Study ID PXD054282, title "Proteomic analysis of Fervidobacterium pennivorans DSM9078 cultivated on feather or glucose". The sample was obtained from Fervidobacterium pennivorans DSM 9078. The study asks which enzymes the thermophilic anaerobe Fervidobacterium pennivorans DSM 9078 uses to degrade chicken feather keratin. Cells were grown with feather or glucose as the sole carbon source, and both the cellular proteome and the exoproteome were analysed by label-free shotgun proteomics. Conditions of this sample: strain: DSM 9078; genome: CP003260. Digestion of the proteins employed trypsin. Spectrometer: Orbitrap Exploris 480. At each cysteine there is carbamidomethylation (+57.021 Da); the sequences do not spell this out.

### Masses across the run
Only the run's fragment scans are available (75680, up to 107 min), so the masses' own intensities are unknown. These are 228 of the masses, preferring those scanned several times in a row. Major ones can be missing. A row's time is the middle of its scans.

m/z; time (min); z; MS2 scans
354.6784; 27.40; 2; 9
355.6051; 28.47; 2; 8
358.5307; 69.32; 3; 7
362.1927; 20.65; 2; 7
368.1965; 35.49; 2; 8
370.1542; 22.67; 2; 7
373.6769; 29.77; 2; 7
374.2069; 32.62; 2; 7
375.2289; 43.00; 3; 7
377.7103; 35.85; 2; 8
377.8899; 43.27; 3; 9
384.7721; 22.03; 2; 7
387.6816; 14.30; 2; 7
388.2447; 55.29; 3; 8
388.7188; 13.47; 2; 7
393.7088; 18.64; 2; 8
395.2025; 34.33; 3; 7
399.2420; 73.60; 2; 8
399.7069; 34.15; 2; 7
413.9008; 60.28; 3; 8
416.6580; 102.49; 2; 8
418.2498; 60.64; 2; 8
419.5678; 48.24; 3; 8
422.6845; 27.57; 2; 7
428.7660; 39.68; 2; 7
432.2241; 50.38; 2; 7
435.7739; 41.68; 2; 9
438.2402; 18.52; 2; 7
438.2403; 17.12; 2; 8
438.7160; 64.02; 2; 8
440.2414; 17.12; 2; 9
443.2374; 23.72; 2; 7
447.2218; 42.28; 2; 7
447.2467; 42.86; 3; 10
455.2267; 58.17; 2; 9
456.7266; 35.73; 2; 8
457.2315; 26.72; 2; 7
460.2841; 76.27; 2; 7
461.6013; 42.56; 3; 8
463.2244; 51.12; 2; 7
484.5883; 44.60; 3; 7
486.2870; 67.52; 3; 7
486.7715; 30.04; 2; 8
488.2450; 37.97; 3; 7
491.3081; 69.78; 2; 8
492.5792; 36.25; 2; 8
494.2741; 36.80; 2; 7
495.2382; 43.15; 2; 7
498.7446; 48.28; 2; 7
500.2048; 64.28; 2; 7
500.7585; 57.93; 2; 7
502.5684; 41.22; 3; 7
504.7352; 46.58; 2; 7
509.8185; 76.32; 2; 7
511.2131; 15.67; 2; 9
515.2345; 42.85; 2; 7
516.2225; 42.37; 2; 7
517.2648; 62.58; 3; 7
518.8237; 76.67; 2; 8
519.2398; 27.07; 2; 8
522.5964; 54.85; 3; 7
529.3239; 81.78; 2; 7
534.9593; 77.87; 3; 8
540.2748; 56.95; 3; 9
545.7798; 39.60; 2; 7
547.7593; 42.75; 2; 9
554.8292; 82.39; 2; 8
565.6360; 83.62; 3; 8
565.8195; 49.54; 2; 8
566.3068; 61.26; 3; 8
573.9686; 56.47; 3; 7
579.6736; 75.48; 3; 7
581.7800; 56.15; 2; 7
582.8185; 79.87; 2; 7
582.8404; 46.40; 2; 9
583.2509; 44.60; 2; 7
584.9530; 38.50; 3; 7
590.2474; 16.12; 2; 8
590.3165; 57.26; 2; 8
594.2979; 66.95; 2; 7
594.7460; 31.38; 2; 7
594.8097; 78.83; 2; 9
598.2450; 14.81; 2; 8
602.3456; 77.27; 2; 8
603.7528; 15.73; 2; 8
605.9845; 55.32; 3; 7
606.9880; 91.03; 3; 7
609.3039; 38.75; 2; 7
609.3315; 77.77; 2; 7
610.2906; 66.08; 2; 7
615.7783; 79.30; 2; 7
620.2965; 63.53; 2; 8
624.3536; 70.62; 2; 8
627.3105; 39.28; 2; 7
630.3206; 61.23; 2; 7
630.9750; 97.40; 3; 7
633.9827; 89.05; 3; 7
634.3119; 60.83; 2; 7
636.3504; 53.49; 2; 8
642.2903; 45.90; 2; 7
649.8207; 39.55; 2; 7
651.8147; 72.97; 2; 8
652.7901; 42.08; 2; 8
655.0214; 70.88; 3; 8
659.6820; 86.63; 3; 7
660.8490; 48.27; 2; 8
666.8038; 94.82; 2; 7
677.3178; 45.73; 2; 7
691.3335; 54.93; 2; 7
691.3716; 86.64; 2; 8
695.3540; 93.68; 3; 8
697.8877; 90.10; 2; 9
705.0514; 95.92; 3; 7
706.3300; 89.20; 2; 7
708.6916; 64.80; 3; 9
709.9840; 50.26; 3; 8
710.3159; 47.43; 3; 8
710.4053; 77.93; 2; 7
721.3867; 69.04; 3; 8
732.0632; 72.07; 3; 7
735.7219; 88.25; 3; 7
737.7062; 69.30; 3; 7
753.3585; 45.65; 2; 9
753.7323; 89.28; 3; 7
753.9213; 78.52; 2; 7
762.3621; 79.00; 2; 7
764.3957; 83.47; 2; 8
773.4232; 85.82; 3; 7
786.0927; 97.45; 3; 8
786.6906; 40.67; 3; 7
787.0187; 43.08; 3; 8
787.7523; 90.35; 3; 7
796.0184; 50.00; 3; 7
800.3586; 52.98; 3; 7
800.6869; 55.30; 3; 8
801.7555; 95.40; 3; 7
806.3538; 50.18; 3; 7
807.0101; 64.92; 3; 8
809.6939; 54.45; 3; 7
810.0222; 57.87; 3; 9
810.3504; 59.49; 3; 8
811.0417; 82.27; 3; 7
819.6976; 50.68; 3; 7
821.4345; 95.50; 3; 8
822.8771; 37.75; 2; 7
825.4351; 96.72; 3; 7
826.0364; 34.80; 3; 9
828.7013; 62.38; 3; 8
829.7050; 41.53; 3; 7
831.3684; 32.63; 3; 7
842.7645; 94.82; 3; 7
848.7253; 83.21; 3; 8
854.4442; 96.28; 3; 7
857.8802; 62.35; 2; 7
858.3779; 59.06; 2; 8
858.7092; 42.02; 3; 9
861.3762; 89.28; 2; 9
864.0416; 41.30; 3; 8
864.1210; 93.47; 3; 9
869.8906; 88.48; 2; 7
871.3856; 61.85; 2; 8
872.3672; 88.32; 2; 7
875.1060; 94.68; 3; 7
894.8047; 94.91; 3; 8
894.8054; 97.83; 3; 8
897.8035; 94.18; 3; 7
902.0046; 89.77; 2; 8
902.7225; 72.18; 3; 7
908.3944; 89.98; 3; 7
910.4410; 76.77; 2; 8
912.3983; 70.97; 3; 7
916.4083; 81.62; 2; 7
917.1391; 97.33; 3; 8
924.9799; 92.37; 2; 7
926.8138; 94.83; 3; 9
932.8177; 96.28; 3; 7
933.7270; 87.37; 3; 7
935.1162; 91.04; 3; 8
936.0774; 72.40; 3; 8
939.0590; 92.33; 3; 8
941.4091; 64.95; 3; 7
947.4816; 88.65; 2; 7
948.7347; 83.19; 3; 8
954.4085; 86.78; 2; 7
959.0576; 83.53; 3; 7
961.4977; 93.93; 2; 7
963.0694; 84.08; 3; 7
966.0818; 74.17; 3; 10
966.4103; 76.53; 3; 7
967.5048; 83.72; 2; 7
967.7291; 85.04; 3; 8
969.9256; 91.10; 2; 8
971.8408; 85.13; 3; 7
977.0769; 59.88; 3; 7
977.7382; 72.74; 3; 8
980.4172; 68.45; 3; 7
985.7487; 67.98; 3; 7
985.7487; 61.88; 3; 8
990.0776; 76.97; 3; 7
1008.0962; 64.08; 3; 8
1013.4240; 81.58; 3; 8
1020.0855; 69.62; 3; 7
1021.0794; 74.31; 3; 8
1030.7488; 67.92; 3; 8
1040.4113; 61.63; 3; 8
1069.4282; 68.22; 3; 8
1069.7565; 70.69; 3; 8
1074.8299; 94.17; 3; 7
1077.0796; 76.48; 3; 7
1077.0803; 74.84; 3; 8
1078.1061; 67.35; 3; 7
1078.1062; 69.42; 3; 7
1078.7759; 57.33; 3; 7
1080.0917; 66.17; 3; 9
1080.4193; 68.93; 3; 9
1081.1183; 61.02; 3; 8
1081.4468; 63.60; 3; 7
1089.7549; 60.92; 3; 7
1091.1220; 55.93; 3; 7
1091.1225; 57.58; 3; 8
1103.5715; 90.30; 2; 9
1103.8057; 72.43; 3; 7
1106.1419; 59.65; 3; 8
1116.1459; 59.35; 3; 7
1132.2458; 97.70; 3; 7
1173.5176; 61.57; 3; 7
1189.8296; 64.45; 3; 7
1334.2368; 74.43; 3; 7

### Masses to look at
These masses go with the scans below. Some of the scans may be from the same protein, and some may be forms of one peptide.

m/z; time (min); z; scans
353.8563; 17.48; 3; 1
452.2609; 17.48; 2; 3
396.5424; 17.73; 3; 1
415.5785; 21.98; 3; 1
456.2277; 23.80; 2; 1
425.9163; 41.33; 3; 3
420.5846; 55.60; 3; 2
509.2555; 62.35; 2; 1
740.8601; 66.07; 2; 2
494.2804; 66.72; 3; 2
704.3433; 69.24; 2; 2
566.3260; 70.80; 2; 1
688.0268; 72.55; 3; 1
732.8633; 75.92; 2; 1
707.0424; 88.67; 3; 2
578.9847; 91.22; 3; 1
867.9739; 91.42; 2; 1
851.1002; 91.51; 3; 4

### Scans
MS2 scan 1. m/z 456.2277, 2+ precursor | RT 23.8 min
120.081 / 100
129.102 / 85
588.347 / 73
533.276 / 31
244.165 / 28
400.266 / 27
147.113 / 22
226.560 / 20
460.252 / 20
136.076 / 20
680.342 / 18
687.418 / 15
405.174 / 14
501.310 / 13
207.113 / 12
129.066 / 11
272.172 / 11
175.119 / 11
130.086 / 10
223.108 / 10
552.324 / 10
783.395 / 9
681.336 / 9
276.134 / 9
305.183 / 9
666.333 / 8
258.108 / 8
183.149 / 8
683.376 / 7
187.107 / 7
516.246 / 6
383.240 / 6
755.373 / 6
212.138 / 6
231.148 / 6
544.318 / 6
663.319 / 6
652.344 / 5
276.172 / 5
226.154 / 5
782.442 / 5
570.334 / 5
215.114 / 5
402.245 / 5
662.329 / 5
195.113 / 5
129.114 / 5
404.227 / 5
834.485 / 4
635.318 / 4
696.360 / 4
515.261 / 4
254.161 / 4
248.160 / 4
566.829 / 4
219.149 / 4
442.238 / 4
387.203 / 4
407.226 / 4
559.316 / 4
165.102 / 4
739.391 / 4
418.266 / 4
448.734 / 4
Candidates:
* GASYDISAK: 80%
Assignments: y1 at 147.11; y3 at 305.18; y4 at 418.27; y6 at 696.36; y7 at 783.40; b2 at 129.07; y1-H2O at 129.10; y1-NH3 at 130.09; immonium Y at 136.08

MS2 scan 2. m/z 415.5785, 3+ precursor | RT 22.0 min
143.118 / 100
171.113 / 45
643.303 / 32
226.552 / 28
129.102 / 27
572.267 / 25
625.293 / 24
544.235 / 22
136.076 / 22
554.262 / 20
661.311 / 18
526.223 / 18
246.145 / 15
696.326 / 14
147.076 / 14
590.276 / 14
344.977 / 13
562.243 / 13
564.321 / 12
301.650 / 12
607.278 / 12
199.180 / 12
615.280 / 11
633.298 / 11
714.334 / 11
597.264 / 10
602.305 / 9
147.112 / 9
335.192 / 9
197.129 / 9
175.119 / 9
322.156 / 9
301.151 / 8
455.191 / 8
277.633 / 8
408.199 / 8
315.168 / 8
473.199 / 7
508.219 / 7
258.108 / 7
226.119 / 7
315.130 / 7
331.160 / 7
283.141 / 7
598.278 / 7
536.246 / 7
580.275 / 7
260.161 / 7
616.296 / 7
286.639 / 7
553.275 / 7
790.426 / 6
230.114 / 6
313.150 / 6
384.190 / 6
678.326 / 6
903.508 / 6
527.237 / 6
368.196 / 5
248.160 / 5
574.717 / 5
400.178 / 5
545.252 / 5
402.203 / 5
Candidates:
* VNKIVEQVSTK: 90%
Assignments: y1 at 147.11; y2 at 248.16; y3 at 335.19; y7 at 790.43; y8 at 903.51; y1-H2O at 129.10; y10-H2O^2 at 564.32

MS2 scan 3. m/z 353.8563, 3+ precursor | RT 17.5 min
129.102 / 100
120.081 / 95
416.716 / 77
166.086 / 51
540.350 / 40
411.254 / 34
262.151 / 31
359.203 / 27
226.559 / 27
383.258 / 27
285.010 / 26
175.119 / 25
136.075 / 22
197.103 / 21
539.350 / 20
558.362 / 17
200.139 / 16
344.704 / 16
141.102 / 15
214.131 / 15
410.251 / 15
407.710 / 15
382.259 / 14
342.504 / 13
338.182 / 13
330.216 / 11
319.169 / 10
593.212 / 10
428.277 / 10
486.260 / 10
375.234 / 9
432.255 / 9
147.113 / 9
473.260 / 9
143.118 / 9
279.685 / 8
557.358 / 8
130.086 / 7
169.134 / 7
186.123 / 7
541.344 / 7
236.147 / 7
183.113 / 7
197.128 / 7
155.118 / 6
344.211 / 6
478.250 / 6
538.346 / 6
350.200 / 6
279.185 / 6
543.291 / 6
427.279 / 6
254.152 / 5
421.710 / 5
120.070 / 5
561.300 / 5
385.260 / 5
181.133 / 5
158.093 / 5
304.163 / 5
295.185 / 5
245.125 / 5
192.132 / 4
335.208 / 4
Candidates:
* NIDREGLSR: 99%
Assignments: y1 at 175.12; y2 at 262.15; y3 at 375.23; y4 at 432.26; y5 at 561.30; y6^2 at 359.20; y7^2 at 416.72; y8^2 at 473.26; y1-NH3 at 158.09; y2-NH3 at 245.13; y5-H2O at 543.29; y6-H2O^2 at 350.20; y7-H2O^2 at 407.71; a2 at 200.14

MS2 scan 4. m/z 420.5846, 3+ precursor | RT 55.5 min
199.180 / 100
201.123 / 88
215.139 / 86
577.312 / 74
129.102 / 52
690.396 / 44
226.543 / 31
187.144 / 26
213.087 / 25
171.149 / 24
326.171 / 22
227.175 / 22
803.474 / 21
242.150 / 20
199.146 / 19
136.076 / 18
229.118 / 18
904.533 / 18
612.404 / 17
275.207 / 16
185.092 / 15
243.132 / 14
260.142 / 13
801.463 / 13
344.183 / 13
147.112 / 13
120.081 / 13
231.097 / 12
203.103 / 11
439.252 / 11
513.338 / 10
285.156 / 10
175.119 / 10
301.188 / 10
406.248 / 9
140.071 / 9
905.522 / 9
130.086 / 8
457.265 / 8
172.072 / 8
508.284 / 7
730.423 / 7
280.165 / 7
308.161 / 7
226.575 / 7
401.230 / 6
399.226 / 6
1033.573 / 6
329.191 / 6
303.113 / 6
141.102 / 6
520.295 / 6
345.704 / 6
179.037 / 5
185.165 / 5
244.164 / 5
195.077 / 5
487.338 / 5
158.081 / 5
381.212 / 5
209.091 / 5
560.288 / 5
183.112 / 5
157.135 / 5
Candidates:
* LIETLIGNMKK: 99%
Assignments: y1 at 147.11; y2 at 275.21; y3 at 406.25; y4 at 520.30; y5 at 577.31; y6 at 690.40; y6^2 at 345.70; y7 at 803.47; y8 at 904.53; y9 at 1033.57; b2 at 227.18; b4 at 457.27; y1-H2O at 129.10; y1-NH3 at 130.09; y5-NH3 at 560.29; y9-H2O^2 at 508.28; b4-H2O at 439.25; a2 at 199.18; int(IGN) at 285.16; int(GNM) at 303.11; int(IET-H2O) at 326.17; int(IET) at 344.18

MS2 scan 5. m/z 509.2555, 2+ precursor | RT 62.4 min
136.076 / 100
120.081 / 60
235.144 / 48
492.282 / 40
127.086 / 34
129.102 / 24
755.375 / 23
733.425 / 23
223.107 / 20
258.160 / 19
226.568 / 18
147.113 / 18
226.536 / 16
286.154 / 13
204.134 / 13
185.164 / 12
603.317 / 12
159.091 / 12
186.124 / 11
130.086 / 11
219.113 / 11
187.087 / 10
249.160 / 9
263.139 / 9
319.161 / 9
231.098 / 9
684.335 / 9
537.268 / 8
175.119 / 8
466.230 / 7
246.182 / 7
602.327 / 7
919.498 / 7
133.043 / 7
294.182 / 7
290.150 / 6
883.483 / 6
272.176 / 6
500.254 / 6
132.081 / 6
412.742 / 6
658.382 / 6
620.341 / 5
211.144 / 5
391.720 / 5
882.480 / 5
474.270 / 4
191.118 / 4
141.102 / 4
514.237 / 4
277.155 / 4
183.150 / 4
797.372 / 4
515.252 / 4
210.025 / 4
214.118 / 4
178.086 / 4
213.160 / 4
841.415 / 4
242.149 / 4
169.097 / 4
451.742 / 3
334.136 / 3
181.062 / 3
Candidates:
* YVAFAFDGK: 99%
Assignments: y1 at 147.11; y2 at 204.13; y3 at 319.16; y4 at 466.23; y5 at 537.27; y6 at 684.34; y7 at 755.38; b2 at 263.14; y1-H2O at 129.10; y1-NH3 at 130.09; y2-H2O at 186.12; a2 at 235.14; prec-H2O^2 at 500.25; int(AF-CO) at 191.12; int(AF) at 219.11; int(AFA) at 290.15; immonium F at 120.08; immonium Y at 136.08
Probably mixed in: VWIQPTFK/2 at m/z 509.79, with b2 at 286.15; y2 at 294.18; y4 at 492.28; y5 at 620.34; y6 at 733.43; y7 at 919.50

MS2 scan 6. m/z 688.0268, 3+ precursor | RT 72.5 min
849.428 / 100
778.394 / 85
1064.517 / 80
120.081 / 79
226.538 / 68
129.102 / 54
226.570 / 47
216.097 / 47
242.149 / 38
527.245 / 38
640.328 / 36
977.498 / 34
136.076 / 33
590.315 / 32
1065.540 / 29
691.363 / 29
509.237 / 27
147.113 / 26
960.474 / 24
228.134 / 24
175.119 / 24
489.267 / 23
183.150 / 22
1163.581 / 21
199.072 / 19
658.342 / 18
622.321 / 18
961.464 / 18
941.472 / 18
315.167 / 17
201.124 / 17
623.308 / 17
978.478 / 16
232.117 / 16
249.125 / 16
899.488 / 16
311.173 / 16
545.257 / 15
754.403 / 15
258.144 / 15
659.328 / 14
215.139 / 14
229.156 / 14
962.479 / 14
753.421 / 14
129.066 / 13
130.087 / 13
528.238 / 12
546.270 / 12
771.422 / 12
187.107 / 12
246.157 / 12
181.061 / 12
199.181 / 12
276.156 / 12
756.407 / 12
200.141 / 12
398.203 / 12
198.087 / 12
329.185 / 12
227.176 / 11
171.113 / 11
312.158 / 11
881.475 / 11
Candidates:
* ESLNTILQVSQASTTNVEK: 99%
Assignments: y1 at 147.11; y2 at 276.16; y4 at 489.27; y5 at 590.32; y6 at 691.36; y7 at 778.39; y8 at 849.43; y9 at 977.50; y10 at 1064.52; y11 at 1163.58; b5 at 545.26; b6 at 658.34; b7 at 771.42; b8 at 899.49; y1-H2O at 129.10; y1-NH3 at 130.09; y2-H2O at 258.14; y9-NH3 at 960.47; b2-H2O at 199.07; b3-H2O at 312.16; b5-H2O at 527.25; b6-H2O at 640.33; b7-H2O at 753.42; b7-NH3 at 754.40; b8-H2O at 881.48; int(VS) at 187.11; int(NT-H2O) at 198.09; int(IL-CO) at 199.18; int(LN-CO) at 200.14; int(SL) at 201.12; int(TI) at 215.14; int(NT) at 216.10; int(IL) at 227.18; int(LN) at 228.13; int(LQ) at 242.15; int(LNT-H2O) at 311.17; int(SLN) at 315.17; int(LNT) at 329.19

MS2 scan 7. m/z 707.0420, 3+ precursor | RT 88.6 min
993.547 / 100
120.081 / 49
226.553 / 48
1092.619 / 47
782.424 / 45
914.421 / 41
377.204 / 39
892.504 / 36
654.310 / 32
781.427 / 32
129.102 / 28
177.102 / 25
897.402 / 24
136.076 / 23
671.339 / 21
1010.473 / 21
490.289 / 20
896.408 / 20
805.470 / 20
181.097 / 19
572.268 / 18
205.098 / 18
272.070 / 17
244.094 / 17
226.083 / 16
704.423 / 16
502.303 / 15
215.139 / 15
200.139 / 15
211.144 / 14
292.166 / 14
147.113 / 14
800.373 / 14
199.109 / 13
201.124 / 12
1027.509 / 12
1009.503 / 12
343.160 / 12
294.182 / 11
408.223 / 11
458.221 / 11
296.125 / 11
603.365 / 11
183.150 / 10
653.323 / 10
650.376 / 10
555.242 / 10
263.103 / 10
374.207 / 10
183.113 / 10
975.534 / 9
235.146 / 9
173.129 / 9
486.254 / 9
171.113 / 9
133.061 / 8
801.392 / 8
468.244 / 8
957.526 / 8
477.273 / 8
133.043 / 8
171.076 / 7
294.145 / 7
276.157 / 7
Candidates:
* QSLENVENIVTSTTLITEK: 99%
Assignments: y1 at 147.11; y2 at 276.16; y3 at 377.20; y4 at 490.29; y5 at 603.37; y6 at 704.42; y7 at 805.47; y8 at 892.50; y9 at 993.55; y10 at 1092.62; b4 at 458.22; b5 at 572.27; b6 at 671.34; b7 at 800.37; b8 at 914.42; b9 at 1027.51; y1-H2O at 129.10; y9-H2O at 975.53; b5-NH3 at 555.24; b6-H2O at 653.32; b6-NH3 at 654.31; b8-H2O at 896.41; b8-NH3 at 897.40; b9-H2O at 1009.50; b9-NH3 at 1010.47; int(SL-CO) at 173.13; int(SL-H2O) at 183.11; int(SL) at 201.12; int(TL) at 215.14; int(EN-H2O) at 226.08; int(EN) at 244.09; int(ENV) at 343.16

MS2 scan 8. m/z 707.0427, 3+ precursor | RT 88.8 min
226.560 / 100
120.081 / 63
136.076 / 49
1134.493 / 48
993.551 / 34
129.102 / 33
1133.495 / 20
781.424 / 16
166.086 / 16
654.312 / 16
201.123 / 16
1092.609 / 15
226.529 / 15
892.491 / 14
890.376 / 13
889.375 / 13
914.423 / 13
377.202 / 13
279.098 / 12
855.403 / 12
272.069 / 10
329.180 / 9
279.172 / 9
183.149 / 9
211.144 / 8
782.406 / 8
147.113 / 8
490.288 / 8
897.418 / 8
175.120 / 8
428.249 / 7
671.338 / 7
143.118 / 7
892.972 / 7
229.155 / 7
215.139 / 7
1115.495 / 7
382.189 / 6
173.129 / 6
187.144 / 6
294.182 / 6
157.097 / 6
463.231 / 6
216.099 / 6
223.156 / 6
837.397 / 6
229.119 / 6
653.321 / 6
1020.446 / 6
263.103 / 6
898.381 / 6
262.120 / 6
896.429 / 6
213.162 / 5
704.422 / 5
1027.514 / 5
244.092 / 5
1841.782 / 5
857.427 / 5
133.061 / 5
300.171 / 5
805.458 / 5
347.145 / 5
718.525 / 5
Same precursor as scan 7 and at about the same time. The peaks in common include that scan's y1, y3, y4, y6, y7, y8, y9 and y10.
Candidates:
* QSLENVENIVTSTTLITEK: 99%
Assignments: y1 at 147.11; y3 at 377.20; y4 at 490.29; y6 at 704.42; y7 at 805.46; y8 at 892.49; y9 at 993.55; y10 at 1092.61; b2 at 216.10; b3 at 329.18; b6 at 671.34; b8 at 914.42; b9 at 1027.51; y1-H2O at 129.10; b6-H2O at 653.32; b6-NH3 at 654.31; int(NIVT) at 428.25

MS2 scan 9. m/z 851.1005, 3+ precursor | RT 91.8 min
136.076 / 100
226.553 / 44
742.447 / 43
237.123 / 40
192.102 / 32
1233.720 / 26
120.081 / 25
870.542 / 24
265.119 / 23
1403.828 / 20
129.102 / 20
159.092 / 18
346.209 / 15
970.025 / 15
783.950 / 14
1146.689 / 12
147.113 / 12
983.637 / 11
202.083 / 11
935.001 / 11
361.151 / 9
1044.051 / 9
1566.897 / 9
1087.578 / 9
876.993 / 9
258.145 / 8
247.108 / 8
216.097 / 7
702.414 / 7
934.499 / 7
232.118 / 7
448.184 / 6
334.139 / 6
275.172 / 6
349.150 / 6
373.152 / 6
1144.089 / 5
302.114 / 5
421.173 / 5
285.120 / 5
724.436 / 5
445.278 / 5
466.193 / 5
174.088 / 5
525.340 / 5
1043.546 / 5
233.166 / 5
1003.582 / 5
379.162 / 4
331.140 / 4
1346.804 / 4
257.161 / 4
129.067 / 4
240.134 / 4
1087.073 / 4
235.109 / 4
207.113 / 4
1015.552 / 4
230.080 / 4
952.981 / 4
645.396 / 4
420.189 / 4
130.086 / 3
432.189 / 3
Candidates:
* YTNSFADWYGLSYIKPSLVAQK: 99%
Assignments: y1 at 147.11; y2 at 275.17; y3 at 346.21; y4 at 445.28; y6 at 645.40; y7 at 742.45; y8 at 870.54; y10 at 1146.69; y11 at 1233.72; y12 at 1346.80; y13 at 1403.83; y13^2 at 702.41; y14 at 1566.90; y14^2 at 783.95; y15^2 at 876.99; y16^2 at 934.50; y17^2 at 970.03; y18^2 at 1043.55; y19^2 at 1087.07; y20^2 at 1144.09; b2 at 265.12; b3 at 379.16; b4 at 466.19; y1-H2O at 129.10; y1-NH3 at 130.09; y2-H2O at 257.16; y2-NH3 at 258.15; y7-H2O at 724.44; b2-H2O at 247.11; b3-H2O at 361.15; b4-H2O at 448.18; a2 at 237.12; int(NS-CO) at 174.09; int(NS) at 202.08; int(SF-CO) at 207.11; int(TN) at 216.10; int(SF) at 235.11; int(DW) at 302.11; int(NSF-H2O) at 331.14; int(FAD) at 334.14; int(NSF) at 349.15; int(ADW) at 373.15; int(NSFA) at 420.19; int(SFAD) at 421.17; immonium F at 120.08; immonium Y at 136.08; immonium W at 159.09; y16^2+i at 935.00; y18^2+i at 1044.05; y19^2+i at 1087.58

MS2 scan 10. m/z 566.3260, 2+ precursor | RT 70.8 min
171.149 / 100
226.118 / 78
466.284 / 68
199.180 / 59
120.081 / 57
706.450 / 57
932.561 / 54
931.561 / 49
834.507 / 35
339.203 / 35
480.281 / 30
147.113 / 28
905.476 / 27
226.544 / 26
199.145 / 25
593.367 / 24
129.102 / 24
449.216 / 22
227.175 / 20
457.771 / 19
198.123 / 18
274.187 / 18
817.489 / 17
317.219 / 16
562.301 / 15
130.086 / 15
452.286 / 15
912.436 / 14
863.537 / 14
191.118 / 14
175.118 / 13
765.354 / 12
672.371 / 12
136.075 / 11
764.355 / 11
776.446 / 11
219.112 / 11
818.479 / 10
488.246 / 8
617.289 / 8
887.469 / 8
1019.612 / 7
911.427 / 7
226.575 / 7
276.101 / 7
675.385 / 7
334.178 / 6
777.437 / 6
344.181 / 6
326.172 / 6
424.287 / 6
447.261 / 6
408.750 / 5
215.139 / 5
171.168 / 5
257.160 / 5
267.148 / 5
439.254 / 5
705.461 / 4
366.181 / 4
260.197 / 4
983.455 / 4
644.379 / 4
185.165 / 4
Compared with scan 4, the neutral mass is about 128.09 Da lighter. Shared peaks include that scan's b2 and y1. Moved by the same mass: scan 4's y5 to 449.22 (y4 here), y6 to 562.30 (y5 here), y7 to 675.39 (y6 here), y9 to 905.48 (y8 here).
Candidates:
* LIETLIGNMK: 99%
Assignments: y1 at 147.11; y4 at 449.22; y5 at 562.30; y6 at 675.39; y8 at 905.48; b2 at 227.18; y1-H2O at 129.10; y1-NH3 at 130.09; y8-H2O at 887.47; b4-H2O at 439.25; a2 at 199.18
Probably mixed in: VVPQIIYGLK/2 at m/z 565.35, with b2 at 199.15; y2 at 260.20; y3 at 317.22; y4 at 480.28; y5 at 593.37; y6 at 706.45; y7 at 834.51; y8 at 931.56

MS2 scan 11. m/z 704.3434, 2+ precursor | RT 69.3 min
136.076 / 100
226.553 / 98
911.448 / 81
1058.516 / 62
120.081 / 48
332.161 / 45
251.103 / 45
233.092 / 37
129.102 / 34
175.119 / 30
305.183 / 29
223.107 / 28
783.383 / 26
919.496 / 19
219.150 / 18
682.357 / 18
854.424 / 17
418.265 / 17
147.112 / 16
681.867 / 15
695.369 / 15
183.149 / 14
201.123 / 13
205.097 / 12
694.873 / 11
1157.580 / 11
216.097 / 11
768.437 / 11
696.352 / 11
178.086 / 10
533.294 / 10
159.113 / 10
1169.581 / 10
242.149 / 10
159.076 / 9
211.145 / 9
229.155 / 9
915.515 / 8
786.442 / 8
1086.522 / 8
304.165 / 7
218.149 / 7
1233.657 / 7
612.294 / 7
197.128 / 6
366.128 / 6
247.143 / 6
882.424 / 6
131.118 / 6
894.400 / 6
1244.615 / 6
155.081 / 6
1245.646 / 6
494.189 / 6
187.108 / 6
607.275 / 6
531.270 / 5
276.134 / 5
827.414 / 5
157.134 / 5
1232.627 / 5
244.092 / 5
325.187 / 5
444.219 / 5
Candidates:
* YSVFGASYDISAK: 99%
Assignments: y1 at 147.11; y2 at 218.15; y3 at 305.18; y4 at 418.27; y5 at 533.29; y6 at 696.35; y7 at 783.38; y8 at 854.42; y9 at 911.45; y10 at 1058.52; y11 at 1157.58; y12 at 1244.62; b2 at 251.10; y1-H2O at 129.10; y2-NH3 at 201.12; b2-H2O at 233.09; b3-H2O at 332.16; a2 at 223.11; int(AS) at 159.08; int(SV-CO) at 159.11; int(SV) at 187.11; int(FG) at 205.10; int(GAS) at 216.10; int(VF-CO) at 219.15; int(VF) at 247.14; int(FGA) at 276.13; int(VFG) at 304.17; int(SYD) at 366.13; immonium F at 120.08; immonium Y at 136.08

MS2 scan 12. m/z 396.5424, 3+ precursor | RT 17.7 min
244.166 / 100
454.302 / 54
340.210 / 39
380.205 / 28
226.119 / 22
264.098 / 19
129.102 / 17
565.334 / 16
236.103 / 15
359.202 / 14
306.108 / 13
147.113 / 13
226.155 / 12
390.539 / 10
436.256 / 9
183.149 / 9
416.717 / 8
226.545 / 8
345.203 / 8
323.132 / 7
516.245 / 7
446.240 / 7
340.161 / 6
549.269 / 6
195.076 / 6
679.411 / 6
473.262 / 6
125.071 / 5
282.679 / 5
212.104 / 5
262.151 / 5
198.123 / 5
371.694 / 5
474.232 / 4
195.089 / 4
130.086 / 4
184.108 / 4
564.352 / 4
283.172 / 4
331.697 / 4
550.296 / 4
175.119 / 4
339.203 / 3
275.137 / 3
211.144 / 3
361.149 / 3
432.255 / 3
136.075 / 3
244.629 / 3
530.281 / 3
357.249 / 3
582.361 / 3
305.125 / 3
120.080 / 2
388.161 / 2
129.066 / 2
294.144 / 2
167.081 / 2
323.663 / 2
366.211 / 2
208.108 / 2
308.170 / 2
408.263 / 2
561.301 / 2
Relative to scan 3, this peptide measures about 128.06 Da heavier. Recurring here: scan 3's y1, y2, y4, y5, y6^2, y7^2 and y8^2.
Candidates:
* QNIDREGLSR: 90%
Assignments: y1 at 175.12; y2 at 262.15; y4 at 432.26; y5 at 561.30; y6^2 at 359.20; y7^2 at 416.72; y8^2 at 473.26; y9^2 at 530.28; prec-H2O^3 at 390.54
Probably mixed in: NPQPIPK/2 at m/z 397.23, with y1 at 147.11; b2 at 212.10; y2 at 244.17; b3 at 340.16; y3 at 357.25; y4 at 454.30; b5 at 550.30; y5 at 582.36; y6 at 679.41

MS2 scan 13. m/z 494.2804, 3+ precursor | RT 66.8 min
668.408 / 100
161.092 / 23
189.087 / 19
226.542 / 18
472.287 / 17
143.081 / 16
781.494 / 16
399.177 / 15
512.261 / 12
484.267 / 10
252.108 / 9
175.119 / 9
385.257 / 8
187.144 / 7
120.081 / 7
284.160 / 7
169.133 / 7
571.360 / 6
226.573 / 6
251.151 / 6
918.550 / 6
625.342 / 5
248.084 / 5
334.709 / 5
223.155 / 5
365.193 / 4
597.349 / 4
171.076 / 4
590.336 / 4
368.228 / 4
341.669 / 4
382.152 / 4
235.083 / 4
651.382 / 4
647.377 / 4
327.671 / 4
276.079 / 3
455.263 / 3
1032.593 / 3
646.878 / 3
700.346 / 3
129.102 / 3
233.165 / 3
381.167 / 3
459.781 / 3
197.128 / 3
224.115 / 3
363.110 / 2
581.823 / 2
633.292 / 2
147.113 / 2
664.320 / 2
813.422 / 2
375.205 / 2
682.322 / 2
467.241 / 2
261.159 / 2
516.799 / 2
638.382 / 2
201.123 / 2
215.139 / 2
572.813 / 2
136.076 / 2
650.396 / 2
Candidates:
* STIFNHLPVSPIR: 99%
Assignments: y1 at 175.12; y3 at 385.26; y4 at 472.29; y5 at 571.36; y6 at 668.41; y6^2 at 334.71; y7 at 781.49; y8 at 918.55; y8^2 at 459.78; y9 at 1032.59; y9^2 at 516.80; y10^2 at 590.34; y11^2 at 646.88; b2 at 189.09; b6 at 700.35; b7 at 813.42; y3-NH3 at 368.23; y4-NH3 at 455.26; y6-H2O at 650.40; y6-NH3 at 651.38; y10-NH3^2 at 581.82; b2-H2O at 171.08; b3-H2O at 284.16; b6-H2O at 682.32; b6-H2O^2 at 341.67; a2 at 161.09; int(PV-CO) at 169.13; int(TI-CO) at 187.14; int(PV) at 197.13; int(TI) at 215.14; int(HL-CO) at 223.16; int(NH-CO) at 224.12; int(IF-CO) at 233.17; int(HL) at 251.15; int(NH) at 252.11; int(IF) at 261.16; int(NHL) at 365.19; int(IFN) at 375.21; int(FNH) at 399.18; int(IFNH) at 512.26; immonium F at 120.08; y11^2+i at 647.38

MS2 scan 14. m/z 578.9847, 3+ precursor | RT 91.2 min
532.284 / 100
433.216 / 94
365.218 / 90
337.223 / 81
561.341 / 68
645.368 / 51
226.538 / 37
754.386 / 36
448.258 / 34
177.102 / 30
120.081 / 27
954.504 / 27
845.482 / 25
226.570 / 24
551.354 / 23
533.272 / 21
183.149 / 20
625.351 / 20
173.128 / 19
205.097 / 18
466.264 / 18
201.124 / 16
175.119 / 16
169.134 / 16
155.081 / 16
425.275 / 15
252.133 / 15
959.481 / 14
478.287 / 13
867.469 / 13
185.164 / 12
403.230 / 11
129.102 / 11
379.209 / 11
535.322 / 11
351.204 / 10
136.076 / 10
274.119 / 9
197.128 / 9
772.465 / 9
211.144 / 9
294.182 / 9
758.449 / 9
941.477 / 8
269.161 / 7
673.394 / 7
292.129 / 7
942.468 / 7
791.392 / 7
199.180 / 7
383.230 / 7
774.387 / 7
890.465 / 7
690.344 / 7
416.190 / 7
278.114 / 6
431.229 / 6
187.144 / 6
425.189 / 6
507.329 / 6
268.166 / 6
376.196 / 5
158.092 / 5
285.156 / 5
Candidates:
* LGINYETVSLLVGNSR: 99%
Assignments: y1 at 175.12; y3 at 376.20; y4 at 433.22; y5 at 532.28; y6 at 645.37; y7 at 758.45; y8 at 845.48; b6 at 690.34; b7 at 791.39; b8 at 890.47; y1-NH3 at 158.09; y4-NH3 at 416.19; b9-H2O at 959.48; int(GIN) at 285.16; immonium Y at 136.08

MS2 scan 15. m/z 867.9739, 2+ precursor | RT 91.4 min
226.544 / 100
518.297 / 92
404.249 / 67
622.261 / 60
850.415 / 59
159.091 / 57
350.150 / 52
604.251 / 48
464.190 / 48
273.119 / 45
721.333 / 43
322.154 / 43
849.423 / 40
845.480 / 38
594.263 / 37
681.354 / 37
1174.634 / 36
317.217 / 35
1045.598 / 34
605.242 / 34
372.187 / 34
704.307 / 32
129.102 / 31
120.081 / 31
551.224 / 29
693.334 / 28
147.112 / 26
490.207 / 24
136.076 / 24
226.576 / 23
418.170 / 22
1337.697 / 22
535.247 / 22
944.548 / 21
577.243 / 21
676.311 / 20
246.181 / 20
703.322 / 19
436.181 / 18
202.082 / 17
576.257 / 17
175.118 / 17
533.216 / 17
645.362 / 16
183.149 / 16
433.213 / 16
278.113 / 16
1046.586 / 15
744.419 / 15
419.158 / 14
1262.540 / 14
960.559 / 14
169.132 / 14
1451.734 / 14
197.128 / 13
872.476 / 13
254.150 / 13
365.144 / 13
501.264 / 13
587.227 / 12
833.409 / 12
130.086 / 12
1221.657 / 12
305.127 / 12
The same neutral mass as scan 14, at another charge and at about the same time. The peaks in common include scan 14's y1, y4, y6 and y8.
Candidates:
* LGINYETVSLLVGNSR: 90%
Assignments: y1 at 175.12; y4 at 433.21; y6 at 645.36; y8 at 845.48; y9 at 944.55; y10 at 1045.60; y11 at 1174.63; y12 at 1337.70; y13 at 1451.73; immonium Y at 136.08

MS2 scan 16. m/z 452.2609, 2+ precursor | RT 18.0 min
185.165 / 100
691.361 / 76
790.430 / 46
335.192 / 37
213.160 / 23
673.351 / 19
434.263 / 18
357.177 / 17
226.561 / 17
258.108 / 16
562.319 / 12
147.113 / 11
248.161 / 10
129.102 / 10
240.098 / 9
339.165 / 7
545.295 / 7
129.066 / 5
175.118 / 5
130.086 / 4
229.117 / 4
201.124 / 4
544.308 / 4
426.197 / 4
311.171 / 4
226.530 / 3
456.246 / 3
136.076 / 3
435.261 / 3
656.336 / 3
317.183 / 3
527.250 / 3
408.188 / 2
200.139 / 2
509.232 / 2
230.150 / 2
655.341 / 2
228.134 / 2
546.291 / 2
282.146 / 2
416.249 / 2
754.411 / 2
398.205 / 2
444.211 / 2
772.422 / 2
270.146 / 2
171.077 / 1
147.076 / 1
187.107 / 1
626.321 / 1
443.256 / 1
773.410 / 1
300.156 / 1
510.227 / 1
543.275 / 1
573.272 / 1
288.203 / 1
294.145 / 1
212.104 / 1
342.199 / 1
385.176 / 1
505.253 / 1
Against scan 2, this peptide measures about 341.21 Da lighter. Shared peaks include scan 2's y1, y2, y3 and y7.
Candidates:
* IVEQVSTK: 99%
Assignments: y1 at 147.11; y2 at 248.16; y3 at 335.19; y4 at 434.26; y5 at 562.32; y6 at 691.36; y7 at 790.43; b2 at 213.16; b3 at 342.20; y1-H2O at 129.10; y1-NH3 at 130.09; y2-H2O at 230.15; y3-H2O at 317.18; y4-H2O at 416.25; y5-H2O at 544.31; y5-NH3 at 545.30; y6-H2O at 673.35; y7-H2O at 772.42; y7-NH3 at 773.41; a2 at 185.17; prec-H2O^2 at 443.26; int(VS) at 187.11; int(QV-CO) at 200.14; int(VE-CO) at 201.12; int(QV) at 228.13; int(VE) at 229.12; int(EQ-H2O) at 240.10; int(EQ) at 258.11; int(VEQ-H2O) at 339.17; int(VEQ) at 357.18; int(EQVS) at 444.21; int(VEQV) at 456.25

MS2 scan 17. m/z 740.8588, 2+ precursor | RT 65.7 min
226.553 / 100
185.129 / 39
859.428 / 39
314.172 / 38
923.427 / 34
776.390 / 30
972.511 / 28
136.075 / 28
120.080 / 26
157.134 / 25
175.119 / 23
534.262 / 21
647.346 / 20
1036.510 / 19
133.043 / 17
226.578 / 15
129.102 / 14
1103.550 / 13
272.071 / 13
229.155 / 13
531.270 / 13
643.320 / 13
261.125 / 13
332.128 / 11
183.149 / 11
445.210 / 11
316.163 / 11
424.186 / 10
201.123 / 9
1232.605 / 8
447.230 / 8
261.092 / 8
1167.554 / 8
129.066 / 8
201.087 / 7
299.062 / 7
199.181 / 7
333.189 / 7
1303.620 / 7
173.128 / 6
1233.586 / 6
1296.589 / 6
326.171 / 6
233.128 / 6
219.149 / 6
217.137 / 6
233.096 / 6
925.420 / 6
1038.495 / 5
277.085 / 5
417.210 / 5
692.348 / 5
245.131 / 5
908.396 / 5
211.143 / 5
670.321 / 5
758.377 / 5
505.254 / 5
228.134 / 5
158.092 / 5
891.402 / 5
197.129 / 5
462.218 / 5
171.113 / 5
Candidates:
* IAEMIM(ox)ELSNSAR: 99%
Assignments: y1 at 175.12; y3 at 333.19; y4 at 447.23; y5 at 534.26; y6 at 647.35; y7 at 776.39; y8 at 923.43; y8^2 at 462.22; y9 at 1036.51; y10 at 1167.55; y11 at 1296.59; b2 at 185.13; b3 at 314.17; b4 at 445.21; y1-NH3 at 158.09; y3-NH3 at 316.16; y7-H2O at 758.38; y8-CH4SO at 859.43; y9-CH4SO at 972.51; y10-CH4SO at 1103.55; a2 at 157.13; int(AEM) at 332.13

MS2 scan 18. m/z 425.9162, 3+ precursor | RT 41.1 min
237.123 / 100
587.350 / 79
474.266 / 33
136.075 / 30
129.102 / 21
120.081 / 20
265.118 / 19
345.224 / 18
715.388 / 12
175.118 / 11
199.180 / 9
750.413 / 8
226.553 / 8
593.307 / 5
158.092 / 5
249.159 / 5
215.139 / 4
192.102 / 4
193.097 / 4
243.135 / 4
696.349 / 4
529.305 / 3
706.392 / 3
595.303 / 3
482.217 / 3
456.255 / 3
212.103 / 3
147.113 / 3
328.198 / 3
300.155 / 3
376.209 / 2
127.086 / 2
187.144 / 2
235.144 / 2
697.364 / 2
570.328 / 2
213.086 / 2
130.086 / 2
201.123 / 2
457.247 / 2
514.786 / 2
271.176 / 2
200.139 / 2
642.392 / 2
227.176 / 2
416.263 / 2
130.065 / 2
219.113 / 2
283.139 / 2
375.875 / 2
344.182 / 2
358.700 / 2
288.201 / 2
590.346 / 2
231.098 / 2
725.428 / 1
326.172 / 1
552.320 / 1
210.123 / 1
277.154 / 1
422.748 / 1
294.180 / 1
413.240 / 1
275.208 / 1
Relative to scan 4, the neutral mass is about 15.99 Da heavier. The peaks in common include scan 4's b2, y1 and y2. Moved by the same mass: scan 4's y5 to 593.31, y6 to 706.39.
Candidates:
* LIETLIGNM(ox)KK: 90%
Assignments: y1 at 147.11; y2 at 275.21; y5 at 593.31; y6 at 706.39; b2 at 227.18; y1-H2O at 129.10; y1-NH3 at 130.09; y6-CH4SO at 642.39; a2 at 199.18
Probably mixed in: TYIEGLR/2 at m/z 426.23, with y1 at 175.12; b2 at 265.12; y2 at 288.20; y3 at 345.22; y4 at 474.27; y5 at 587.35; y6 at 750.41

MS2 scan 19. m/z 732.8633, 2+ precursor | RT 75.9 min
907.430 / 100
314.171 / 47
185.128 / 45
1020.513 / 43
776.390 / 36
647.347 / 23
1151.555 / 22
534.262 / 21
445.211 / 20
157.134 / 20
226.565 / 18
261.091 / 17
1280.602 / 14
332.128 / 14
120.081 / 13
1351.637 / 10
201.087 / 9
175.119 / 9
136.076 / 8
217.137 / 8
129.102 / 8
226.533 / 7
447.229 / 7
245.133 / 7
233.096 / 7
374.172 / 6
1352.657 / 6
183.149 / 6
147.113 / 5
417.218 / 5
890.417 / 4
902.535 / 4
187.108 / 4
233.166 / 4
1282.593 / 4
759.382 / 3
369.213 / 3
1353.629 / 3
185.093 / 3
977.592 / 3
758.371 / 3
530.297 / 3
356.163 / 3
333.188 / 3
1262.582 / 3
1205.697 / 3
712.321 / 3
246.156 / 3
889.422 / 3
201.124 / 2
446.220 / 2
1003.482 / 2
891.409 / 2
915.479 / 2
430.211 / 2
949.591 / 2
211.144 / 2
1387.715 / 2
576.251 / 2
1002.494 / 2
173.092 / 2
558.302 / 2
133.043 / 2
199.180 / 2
Compared with scan 17, the neutral mass is about 15.99 Da lighter. Recurring here: scan 17's b3, b4, y1, y3, y4, y5, y6 and y7. Shifted by that mass: scan 17's y8 to 907.43, y9 to 1020.51, y10 to 1151.56, y11 to 1280.60.
Candidates:
* IAEMIMELSNSAR: 99%
Assignments: y1 at 175.12; y2 at 246.16; y3 at 333.19; y4 at 447.23; y5 at 534.26; y6 at 647.35; y7 at 776.39; y8 at 907.43; y9 at 1020.51; y10 at 1151.56; y11 at 1280.60; y12 at 1351.64; b2 at 185.13; b3 at 314.17; b4 at 445.21; y8-H2O at 889.42; y9-NH3 at 1003.48; y11-H2O at 1262.58; a2 at 157.13; a4 at 417.22; int(AE-CO) at 173.09; int(AE) at 201.09; int(LS) at 201.12; int(MI-CO) at 217.14; int(EM-CO) at 233.10; int(MI) at 245.13; int(EM) at 261.09; int(AEM) at 332.13; int(EMI-H2O) at 356.16; int(EMI) at 374.17

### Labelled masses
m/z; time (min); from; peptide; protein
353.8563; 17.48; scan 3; NIDREGLSR; Methyl-accepting transducer domain-containing protein (H9UD15)
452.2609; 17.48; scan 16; IVEQVSTK; Methyl-accepting transducer domain-containing protein (H9UD15)
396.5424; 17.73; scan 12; QNIDREGLSR; Methyl-accepting transducer domain-containing protein (H9UD15)
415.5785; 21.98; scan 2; VNKIVEQVSTK; Methyl-accepting transducer domain-containing protein (H9UD15)
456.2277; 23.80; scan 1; GASYDISAK (uncertain); Outer membrane protein beta-barrel domain-containing protein (H9UEC4), if the peptide is right
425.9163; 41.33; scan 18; LIETLIGNM(ox)KK; Outer membrane protein beta-barrel domain-containing protein (H9UEC4)
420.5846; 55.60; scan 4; LIETLIGNMKK; Outer membrane protein beta-barrel domain-containing protein (H9UEC4)
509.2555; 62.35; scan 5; YVAFAFDGK; Methyl-accepting transducer domain-containing protein (H9UD15)
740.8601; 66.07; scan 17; IAEMIM(ox)ELSNSAR; Methyl-accepting transducer domain-containing protein (H9UD15)
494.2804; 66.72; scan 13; STIFNHLPVSPIR; Outer membrane protein beta-barrel domain-containing protein (H9UEC4)
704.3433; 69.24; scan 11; YSVFGASYDISAK; Outer membrane protein beta-barrel domain-containing protein (H9UEC4)
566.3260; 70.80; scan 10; LIETLIGNMK; Outer membrane protein beta-barrel domain-containing protein (H9UEC4)
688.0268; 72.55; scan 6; ESLNTILQVSQASTTNVEK; Methyl-accepting transducer domain-containing protein (H9UD15)
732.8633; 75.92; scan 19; IAEMIMELSNSAR; Methyl-accepting transducer domain-containing protein (H9UD15)
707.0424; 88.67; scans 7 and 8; QSLENVENIVTSTTLITEK; Methyl-accepting transducer domain-containing protein (H9UD15)
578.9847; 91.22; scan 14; LGINYETVSLLVGNSR; Outer membrane protein beta-barrel domain-containing protein (H9UEC4)
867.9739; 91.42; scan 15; LGINYETVSLLVGNSR; Outer membrane protein beta-barrel domain-containing protein (H9UEC4)
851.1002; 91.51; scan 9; YTNSFADWYGLSYIKPSLVAQK; Outer membrane protein beta-barrel domain-containing protein (H9UEC4)

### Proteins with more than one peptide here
- Scans 2, 3, 5, 6, 7, 8, 12, 16, 17 and 19: 8 peptides of Methyl-accepting transducer domain-containing protein (Ferpe_1331, H9UD15). These scans cover residues 34-44, 123-131, 300-322, 330-348 and 358-376 of its 421 residues.
- Scans 4, 9, 10, 11, 13, 14, 15 and 18: 6 peptides of Outer membrane protein beta-barrel domain-containing protein (Ferpe_1816, H9UEC4). These scans cover residues 35-56, 97-133 and 143-158 of its 243 residues. Scan 1 may belong here too.